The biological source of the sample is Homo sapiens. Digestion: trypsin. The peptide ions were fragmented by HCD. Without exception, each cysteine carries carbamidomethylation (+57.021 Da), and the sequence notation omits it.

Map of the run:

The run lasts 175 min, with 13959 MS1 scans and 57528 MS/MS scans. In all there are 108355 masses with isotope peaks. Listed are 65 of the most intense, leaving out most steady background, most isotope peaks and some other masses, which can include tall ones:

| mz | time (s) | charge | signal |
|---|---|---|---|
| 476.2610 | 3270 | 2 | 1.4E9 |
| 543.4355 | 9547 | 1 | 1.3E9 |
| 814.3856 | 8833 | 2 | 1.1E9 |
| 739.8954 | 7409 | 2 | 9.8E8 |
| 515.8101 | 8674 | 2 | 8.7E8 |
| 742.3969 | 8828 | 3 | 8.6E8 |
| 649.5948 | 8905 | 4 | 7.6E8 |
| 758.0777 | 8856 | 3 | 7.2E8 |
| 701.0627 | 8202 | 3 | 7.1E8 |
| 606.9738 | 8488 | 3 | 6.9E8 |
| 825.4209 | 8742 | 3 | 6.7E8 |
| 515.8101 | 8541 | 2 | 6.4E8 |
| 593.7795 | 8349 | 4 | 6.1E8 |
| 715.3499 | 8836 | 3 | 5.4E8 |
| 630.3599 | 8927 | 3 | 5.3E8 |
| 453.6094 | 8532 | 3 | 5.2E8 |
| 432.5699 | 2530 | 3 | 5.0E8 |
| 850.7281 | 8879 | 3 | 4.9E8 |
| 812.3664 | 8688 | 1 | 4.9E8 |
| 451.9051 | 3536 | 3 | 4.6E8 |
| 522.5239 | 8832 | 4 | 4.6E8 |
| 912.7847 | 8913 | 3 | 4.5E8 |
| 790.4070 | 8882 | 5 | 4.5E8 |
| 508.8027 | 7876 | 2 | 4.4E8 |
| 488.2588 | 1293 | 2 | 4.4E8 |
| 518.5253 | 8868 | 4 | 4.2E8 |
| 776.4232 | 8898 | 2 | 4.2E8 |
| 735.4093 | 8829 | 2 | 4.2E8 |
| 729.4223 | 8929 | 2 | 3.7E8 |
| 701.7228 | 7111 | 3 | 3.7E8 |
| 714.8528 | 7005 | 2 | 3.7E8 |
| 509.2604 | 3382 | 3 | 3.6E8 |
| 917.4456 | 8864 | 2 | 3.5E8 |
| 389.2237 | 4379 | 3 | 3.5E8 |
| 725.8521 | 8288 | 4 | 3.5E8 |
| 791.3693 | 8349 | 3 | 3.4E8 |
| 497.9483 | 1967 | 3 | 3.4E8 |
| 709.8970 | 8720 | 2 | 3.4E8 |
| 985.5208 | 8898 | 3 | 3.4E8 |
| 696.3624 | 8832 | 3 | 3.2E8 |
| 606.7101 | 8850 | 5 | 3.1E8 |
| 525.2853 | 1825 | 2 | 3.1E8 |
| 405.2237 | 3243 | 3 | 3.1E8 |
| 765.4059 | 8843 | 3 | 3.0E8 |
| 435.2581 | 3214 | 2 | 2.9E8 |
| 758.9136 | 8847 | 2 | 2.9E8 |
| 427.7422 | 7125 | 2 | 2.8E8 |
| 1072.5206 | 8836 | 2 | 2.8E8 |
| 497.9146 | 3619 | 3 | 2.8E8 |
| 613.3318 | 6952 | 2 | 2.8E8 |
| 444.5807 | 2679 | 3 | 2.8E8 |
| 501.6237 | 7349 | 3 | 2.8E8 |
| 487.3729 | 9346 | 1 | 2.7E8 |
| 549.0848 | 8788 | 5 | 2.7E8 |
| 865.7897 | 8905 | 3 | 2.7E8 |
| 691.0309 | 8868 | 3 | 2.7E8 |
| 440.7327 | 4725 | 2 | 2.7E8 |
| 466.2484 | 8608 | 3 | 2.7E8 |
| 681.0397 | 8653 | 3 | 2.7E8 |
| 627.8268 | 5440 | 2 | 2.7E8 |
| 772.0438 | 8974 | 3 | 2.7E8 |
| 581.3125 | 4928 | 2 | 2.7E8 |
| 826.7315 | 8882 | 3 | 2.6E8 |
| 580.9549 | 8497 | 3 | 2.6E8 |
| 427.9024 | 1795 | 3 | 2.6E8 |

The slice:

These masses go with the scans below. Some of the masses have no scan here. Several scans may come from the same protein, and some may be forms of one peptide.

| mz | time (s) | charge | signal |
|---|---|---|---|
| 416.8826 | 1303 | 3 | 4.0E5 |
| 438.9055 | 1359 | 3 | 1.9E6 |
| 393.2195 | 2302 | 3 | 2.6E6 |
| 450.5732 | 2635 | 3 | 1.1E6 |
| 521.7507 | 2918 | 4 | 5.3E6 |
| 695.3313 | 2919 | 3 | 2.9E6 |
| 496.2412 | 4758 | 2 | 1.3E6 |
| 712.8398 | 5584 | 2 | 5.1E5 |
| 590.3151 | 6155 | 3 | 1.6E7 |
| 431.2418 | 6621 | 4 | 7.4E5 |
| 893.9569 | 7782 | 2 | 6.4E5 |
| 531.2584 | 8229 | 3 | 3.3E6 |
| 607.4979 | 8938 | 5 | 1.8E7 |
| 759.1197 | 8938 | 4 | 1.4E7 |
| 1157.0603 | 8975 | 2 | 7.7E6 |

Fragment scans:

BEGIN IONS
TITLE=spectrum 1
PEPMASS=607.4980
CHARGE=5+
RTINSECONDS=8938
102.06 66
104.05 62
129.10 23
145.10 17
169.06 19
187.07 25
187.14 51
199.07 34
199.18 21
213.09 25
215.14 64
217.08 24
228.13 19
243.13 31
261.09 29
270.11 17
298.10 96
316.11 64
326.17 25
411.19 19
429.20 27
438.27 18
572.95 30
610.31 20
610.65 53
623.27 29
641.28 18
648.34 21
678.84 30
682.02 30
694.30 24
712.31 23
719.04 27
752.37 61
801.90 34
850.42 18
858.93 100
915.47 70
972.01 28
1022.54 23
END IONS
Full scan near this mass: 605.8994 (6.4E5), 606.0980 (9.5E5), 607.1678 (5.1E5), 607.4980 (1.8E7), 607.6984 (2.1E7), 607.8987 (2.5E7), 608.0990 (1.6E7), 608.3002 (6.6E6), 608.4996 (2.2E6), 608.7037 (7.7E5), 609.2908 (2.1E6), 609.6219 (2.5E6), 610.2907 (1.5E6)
Ranked matches:
1. [+42.0106]-GSELETAMETLINVFHAHSGKEGDKYK | 90%
Labelled peaks:
  102.06 imm(E)
  104.05 imm(M)
  129.10 y1-H2O+
  169.06 b2-H2O+
  187.07 b2+
  187.14 int. TL-CO
  199.07 int. SE-H2O
  215.14 int. TL
  217.08 int. SE
  228.13 int. IN
  243.13 int. EL
  261.09 int. ME
  298.10 b3-H2O+
  316.11 b3+
  411.19 b4-H2O+
  429.20 b4+
  438.27 y3+
  572.95 y15+++
  610.65 y16+++
  641.28 b6-H2O+
  648.34 y17+++
  678.84 y12++
  682.02 y18+++
  712.31 b7-H2O+
  752.37 y13++
  801.90 y14++
  858.93 y15++
  915.47 y16++
  972.01 y17++
  1022.54 y18++

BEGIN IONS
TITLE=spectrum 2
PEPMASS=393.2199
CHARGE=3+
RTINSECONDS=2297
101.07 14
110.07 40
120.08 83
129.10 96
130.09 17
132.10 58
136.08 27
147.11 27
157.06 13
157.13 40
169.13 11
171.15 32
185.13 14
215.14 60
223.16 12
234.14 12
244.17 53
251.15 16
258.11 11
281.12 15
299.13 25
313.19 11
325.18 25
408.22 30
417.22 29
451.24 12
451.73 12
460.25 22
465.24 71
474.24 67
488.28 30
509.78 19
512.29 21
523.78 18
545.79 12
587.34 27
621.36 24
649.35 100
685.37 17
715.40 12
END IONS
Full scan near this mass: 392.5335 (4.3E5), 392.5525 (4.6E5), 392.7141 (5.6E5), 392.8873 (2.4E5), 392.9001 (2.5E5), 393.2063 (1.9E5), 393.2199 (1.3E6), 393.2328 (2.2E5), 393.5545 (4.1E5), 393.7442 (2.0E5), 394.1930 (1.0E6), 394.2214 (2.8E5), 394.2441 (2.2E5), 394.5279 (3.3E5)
Ranked matches:
1. NRIQHPSNVL | 98%
Labelled peaks:
  101.07 imm(Q)
  110.07 imm(H)
  132.10 y1+
  281.12 int. PSN-H2O
  299.13 int. PSN
  325.18 b5++
  408.22 b7-H2O++
  417.22 b7++
  465.24 b8-H2O++
  474.24 b8++
  512.29 b4+
  523.78 b9++
  621.36 a5+
  649.35 b5+

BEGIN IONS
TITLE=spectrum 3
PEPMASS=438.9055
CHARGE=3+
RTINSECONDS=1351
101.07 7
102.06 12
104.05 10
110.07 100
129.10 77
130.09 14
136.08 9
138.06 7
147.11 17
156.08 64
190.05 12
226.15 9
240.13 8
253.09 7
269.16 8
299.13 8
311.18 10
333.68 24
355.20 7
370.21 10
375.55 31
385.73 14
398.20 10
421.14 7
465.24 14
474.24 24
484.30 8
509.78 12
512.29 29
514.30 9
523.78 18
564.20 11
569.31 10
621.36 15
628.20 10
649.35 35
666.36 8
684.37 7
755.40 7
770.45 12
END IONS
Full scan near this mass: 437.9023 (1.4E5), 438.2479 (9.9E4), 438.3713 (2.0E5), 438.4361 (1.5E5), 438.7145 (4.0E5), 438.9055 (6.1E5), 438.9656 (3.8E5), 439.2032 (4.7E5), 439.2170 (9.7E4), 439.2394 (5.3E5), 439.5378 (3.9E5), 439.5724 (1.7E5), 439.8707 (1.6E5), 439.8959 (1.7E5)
Compared with scan 2, the neutral mass is about 137.06 Da heavier. Shared peaks include that scan's b4+, b5+, b8++ and b9++. Moved by the same mass: that scan's y1+ to 269.16 (y2+ here).
Ranked matches:
1. NRIQHPSNVLH | 99%
Labelled peaks:
  101.07 imm(Q)
  110.07 imm(H)
  156.08 y1+
  269.16 y2+
  299.13 int. PSN
  333.68 y6++
  398.20 int. PSNV
  474.24 b8++
  484.30 a4+
  512.29 b4+
  523.78 b9++
  569.31 y5+
  621.36 a5+
  649.35 b5+
  666.36 y6+

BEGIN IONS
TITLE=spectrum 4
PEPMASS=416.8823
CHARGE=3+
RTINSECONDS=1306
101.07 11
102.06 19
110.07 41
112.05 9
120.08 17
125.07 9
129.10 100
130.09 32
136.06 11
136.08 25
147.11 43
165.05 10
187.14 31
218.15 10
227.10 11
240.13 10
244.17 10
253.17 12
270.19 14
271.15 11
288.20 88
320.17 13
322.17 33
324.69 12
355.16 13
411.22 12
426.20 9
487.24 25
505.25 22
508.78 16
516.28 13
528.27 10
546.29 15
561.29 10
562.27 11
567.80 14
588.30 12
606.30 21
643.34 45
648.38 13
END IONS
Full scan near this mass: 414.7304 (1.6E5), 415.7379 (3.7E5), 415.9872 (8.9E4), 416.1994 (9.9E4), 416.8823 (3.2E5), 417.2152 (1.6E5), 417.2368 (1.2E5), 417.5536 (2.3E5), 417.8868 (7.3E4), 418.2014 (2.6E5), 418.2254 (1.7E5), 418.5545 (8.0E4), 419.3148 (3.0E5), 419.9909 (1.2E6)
Ranked matches:
1. NRFSTPEQAAK | 99%
Labelled peaks:
  101.07 imm(Q)
  102.06 imm(E)
  120.08 imm(F)
  129.10 y1-H2O+
  130.09 y1-NH3+
  147.11 y1+
  218.15 y2+
  271.15 b2+
  322.17 y6++
  355.16 int. PEQ
  426.20 int. PEQA
  487.24 b4-H2O+
  505.25 b4+
  528.27 y5-H2O+
  546.29 y5+
  567.80 y10++
  588.30 b5-H2O+
  606.30 b5+
  643.34 y6+

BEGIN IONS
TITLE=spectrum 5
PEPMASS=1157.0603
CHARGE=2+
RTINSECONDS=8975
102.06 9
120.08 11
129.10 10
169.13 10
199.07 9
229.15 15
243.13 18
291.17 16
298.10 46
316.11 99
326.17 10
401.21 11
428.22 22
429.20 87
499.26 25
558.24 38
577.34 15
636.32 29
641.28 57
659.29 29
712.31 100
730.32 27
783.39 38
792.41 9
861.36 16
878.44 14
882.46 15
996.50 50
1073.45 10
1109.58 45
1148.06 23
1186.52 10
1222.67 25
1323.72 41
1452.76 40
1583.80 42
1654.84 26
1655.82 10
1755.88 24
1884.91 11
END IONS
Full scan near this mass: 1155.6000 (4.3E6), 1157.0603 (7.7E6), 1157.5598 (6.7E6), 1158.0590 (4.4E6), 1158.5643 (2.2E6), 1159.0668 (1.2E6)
Ranked matches:
1. [+42.0106]-GSELETAMETLINVFHAHSGK | 99%
Labelled peaks:
  102.06 imm(E)
  120.08 imm(F)
  129.10 y1-H2O+
  243.13 int. EL
  291.17 y3+
  298.10 b3-H2O+
  316.11 b3+
  428.22 y4+
  429.20 b4+
  499.26 y5+
  558.24 b5+
  636.32 y6+
  641.28 b6-H2O+
  659.29 b6+
  712.31 b7-H2O+
  730.32 b7+
  783.39 y7+
  792.41 y14++
  861.36 b8+
  878.44 y16++
  882.46 y8+
  996.50 y9+
  1073.45 b10-H2O+
  1109.58 y10+
  1148.06 prec-H2O++
  1186.52 b11-H2O+
  1222.67 y11+
  1323.72 y12+
  1452.76 y13+
  1583.80 y14+
  1654.84 y15+
  1755.88 y16+
  1884.91 y17+

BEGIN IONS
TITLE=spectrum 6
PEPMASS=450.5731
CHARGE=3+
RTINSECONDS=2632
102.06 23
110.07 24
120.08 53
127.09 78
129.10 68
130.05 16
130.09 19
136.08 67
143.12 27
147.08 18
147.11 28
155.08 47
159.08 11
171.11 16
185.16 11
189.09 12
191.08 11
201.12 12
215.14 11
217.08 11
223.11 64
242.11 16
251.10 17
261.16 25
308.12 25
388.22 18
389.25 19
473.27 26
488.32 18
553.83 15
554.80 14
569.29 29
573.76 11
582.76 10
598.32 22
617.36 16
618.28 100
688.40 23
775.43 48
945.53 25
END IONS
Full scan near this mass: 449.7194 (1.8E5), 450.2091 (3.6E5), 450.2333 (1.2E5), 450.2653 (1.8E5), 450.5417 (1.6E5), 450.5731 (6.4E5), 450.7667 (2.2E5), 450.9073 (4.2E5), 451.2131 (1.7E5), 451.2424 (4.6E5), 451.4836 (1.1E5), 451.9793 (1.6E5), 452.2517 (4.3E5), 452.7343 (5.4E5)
Ranked matches:
1. GPSYGLSAEVKNK | 99%
Labelled peaks:
  102.06 imm(E)
  127.09 a2+
  129.10 y1-H2O+
  130.09 y1-NH3+
  136.08 imm(Y)
  143.12 int. GL-CO
  147.11 y1+
  155.08 b2+
  159.08 int. SA
  171.11 int. GL
  201.12 int. LS
  223.11 int. SY-CO
  242.11 b3+
  251.10 int. SY
  261.16 y2+
  308.12 int. SYG
  388.22 y7++
  389.25 y3+
  473.27 y9++
  488.32 y4+
  554.80 y10++
  598.32 y11++
  617.36 y5+
  688.40 y6+
  775.43 y7+
  945.53 y9+

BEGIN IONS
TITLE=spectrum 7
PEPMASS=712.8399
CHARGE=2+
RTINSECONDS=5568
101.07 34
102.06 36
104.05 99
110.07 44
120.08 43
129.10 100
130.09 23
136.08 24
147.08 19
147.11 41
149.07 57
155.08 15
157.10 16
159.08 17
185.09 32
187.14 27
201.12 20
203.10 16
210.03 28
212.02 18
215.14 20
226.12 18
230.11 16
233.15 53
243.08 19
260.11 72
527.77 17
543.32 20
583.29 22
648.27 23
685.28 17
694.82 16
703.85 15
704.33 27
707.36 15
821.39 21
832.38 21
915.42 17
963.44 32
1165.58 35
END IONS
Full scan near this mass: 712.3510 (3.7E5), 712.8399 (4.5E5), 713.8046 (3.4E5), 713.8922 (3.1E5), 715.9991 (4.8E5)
Ranked matches:
1. MQTDKPFDQTTI | 60%
2. another sequence or form | 40%
Labelled peaks:
  101.07 imm(Q)
  104.05 imm(M)
  120.08 imm(F)
  215.14 y2-H2O+
  233.15 y2+
  243.08 b2-NH3+
  260.11 b2+
  583.29 y10++
  704.33 prec-NH3++
  821.39 y7+
  963.44 b8+
  1165.58 y10+

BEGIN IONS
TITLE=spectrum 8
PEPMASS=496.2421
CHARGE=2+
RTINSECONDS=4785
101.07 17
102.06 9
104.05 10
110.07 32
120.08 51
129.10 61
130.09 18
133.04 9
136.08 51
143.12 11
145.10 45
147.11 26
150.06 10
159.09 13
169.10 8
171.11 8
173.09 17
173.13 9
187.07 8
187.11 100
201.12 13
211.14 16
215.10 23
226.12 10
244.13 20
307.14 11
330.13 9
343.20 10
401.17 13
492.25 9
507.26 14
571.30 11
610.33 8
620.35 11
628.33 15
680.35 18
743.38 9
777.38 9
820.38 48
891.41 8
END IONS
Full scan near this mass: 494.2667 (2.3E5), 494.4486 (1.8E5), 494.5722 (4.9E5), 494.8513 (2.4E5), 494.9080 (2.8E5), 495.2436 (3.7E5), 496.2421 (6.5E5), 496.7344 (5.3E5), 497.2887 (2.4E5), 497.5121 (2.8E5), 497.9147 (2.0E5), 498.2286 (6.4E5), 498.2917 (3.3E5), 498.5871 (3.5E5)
Ranked matches:
1. DVDAVDKVM | 75%
2. another sequence or form | 25%
Labelled peaks:
  104.05 imm(M)
  150.06 y1+
  187.11 a2+
  215.10 b2+
  330.13 b3+
  343.20 int. VDK
  401.17 b4+
  492.25 y4+
  777.38 y7+

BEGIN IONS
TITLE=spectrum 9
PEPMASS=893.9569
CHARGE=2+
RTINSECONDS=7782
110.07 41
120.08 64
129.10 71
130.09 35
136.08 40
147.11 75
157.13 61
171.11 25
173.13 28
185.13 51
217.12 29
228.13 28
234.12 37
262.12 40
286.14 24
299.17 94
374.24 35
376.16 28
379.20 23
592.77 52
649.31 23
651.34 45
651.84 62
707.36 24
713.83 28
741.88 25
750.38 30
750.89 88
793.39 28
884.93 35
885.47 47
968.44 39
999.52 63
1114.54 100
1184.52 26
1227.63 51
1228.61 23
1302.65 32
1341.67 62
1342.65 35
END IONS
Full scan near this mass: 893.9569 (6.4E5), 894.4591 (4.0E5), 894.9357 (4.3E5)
Ranked matches:
1. ALNFNLDNSSSHLNLK | 99%
Labelled peaks:
  110.07 imm(H)
  120.08 imm(F)
  129.10 y1-H2O+
  130.09 y1-NH3+
  147.11 y1+
  157.13 a2+
  185.13 b2+
  228.13 int. LN
  234.12 int. NF-CO
  262.12 int. NF
  299.17 b3+
  374.24 y3+
  376.16 int. NFN
  793.39 y14-NH3++
  885.47 y8+
  999.52 y9+
  1114.54 y10+
  1227.63 y11+
  1341.67 y12+

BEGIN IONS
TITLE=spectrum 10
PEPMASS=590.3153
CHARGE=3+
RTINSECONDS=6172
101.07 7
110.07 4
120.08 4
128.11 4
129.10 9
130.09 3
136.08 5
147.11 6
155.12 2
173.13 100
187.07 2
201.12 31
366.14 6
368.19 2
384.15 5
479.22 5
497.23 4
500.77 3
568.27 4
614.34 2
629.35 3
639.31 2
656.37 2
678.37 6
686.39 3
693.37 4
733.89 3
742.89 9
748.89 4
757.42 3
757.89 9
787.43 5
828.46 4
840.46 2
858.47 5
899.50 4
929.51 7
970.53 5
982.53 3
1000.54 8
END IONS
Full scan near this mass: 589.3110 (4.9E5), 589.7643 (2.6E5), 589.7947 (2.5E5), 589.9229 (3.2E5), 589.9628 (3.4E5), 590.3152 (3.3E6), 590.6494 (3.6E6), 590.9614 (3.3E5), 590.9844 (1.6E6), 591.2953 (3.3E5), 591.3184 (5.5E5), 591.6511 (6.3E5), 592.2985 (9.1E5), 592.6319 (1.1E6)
Ranked matches:
1. KIMEEKIQISGSNYK with an M+1 precursor | 75%
2. another sequence or form | 25%
Labelled peaks:
  101.07 imm(Q)
  129.10 y1-H2O+
  130.09 y1-NH3+
  136.08 imm(Y)
  147.11 y1+
  500.77 b8++
  568.27 y5+
  629.35 b11++
  982.53 b8-H2O+
  1000.54 b8+

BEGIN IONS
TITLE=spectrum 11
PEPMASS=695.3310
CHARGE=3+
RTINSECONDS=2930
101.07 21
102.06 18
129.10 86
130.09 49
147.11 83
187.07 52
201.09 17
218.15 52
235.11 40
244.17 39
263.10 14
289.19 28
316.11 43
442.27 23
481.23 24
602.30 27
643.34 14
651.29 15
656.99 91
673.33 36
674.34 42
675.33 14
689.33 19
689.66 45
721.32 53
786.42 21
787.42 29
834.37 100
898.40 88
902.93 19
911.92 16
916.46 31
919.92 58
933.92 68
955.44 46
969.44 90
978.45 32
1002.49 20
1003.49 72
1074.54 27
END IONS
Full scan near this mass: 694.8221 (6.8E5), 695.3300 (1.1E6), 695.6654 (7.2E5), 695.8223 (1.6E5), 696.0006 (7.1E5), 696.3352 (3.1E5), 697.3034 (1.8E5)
Relative to scan 4, the neutral mass is about 835.35 Da heavier. Shared peaks include scan 4's y1+, y2+ and y6+.
Ranked matches:
1. DFSESRNNRFSTPEQAAK | 90%
Labelled peaks:
  101.07 imm(Q)
  102.06 imm(E)
  129.10 y1-H2O+
  130.09 y1-NH3+
  147.11 y1+
  218.15 y2+
  235.11 a2+
  263.10 b2+
  289.19 y3+
  643.34 y6+
  656.99 y17+++
  673.33 y12-NH3++
  689.33 prec-H2O+++
  689.66 prec-NH3+++
  721.32 b12++
  834.37 b14++
  898.40 b15++
  902.93 y16-NH3++
  933.92 b16++
  969.44 b17++
Probably mixed in: ADEASELACPTPK/2 at m/z 694.82, with b2+ 187.07, y2+ 244.17, b3+ 316.11, y4+ 442.27, y5+ 602.30, y7+ 786.42, y9+ 1002.49

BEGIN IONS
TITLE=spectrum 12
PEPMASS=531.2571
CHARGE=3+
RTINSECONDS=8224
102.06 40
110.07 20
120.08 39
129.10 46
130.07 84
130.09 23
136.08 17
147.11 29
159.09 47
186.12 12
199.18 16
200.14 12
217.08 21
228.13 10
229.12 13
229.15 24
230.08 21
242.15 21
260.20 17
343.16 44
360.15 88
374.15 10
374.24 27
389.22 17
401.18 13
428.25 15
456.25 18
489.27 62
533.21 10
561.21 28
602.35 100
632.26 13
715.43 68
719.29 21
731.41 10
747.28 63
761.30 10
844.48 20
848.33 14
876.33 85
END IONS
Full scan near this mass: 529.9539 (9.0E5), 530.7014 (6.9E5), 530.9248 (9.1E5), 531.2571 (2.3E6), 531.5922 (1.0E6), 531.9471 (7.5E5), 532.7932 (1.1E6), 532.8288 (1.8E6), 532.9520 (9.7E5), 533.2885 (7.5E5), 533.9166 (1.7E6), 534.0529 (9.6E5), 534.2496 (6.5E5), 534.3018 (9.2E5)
Ranked matches:
1. DERCWEIIDNIK with an M+1 precursor | 99%
Labelled peaks:
  102.06 imm(E)
  129.10 y1-H2O+
  130.09 y1-NH3+
  147.11 y1+
  159.09 imm(W)
  200.14 int. NI-CO
  217.08 a2+
  228.13 int. NI
  229.12 int. ID
  230.08 int. DN
  260.20 y2+
  343.16 int. IDN
  374.15 b5++
  374.24 y3+
  401.18 b3+
  489.27 y4+
  533.21 a4+
  561.21 b4+
  602.35 y5+
  715.43 y6+
  844.48 y7+
  848.33 a6+
  876.33 b6+

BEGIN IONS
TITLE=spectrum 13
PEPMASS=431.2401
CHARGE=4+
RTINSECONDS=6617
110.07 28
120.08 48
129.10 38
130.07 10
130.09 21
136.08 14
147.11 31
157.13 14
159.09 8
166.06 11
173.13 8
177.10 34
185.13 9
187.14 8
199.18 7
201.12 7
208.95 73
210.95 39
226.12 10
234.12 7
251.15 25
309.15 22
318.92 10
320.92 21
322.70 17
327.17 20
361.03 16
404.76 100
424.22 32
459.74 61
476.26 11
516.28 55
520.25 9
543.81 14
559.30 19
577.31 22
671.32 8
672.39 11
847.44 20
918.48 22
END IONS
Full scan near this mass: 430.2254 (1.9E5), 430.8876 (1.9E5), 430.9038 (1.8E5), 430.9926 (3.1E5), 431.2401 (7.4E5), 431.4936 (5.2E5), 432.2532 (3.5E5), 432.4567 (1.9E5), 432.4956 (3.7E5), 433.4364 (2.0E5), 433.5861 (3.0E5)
Ranked matches:
1. IHPQTIIAGWREATK with an M+1 precursor | 90%
Labelled peaks:
  110.07 imm(H)
  129.10 y1-H2O+
  130.09 y1-NH3+
  147.11 y1+
  159.09 imm(W)
  251.15 b2+
  309.15 int. PQT-H2O
  327.17 int. PQT
  424.22 y7++
  459.74 y8++
  476.26 b4+
  516.28 y9++
  559.30 b5-H2O+
  577.31 b5+
  847.44 y7+
  918.48 y8+

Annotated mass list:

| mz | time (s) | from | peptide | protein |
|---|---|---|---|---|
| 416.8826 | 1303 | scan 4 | NRFSTPEQAAK | HNRNPL |
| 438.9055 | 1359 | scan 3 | NRIQHPSNVLH | HNRNPL |
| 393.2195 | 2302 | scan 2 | NRIQHPSNVL | HNRNPL |
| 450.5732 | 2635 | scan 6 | GPSYGLSAEVKNK | CNN3 |
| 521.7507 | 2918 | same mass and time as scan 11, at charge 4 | DFSESRNNRFSTPEQAAK | HNRNPL |
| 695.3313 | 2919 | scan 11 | DFSESRNNRFSTPEQAAK | HNRNPL |
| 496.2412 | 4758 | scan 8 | DVDAVDKVM (uncertain) | S100A1, if the peptide is right |
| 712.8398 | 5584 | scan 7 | MQTDKPFDQTTI (uncertain) | CNN3, if the peptide is right |
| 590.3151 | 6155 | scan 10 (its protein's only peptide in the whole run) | KIMEEKIQISGSNYK with an M+1 precursor (uncertain) | XIAP, if the peptide is right (rests on one peptide) |
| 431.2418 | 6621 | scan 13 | IHPQTIIAGWREATK with an M+1 precursor | CCT2 |
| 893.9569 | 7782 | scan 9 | ALNFNLDNSSSHLNLK | FSD1L |
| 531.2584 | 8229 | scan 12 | DERCWEIIDNIK with an M+1 precursor | FSD1L |
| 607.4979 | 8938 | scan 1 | [+42.0106]-GSELETAMETLINVFHAHSGKEGDKYK | S100A1 |
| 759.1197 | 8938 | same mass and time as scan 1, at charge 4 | [+42.0106]-GSELETAMETLINVFHAHSGKEGDKYK | S100A1 |
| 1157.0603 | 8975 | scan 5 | [+42.0106]-GSELETAMETLINVFHAHSGK | S100A1 |

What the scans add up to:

- Scans 1 and 5: 2 peptides of Protein S100-A1 (S100A1, P23297). These scans cover residues 2-28 of its 94 residues. Scan 8 may belong here too.
- Scans 2, 3, 4 and 11: 4 peptides of Heterogeneous nuclear ribonucleoprotein L (HNRNPL, P14866). These scans cover residues 476-504 of its 589 residues.
- Scans 9 and 12: 2 peptides of FSD1-like protein (FSD1L, Q9BXM9). These scans cover residues 247-258 and 299-314 of its 530 residues.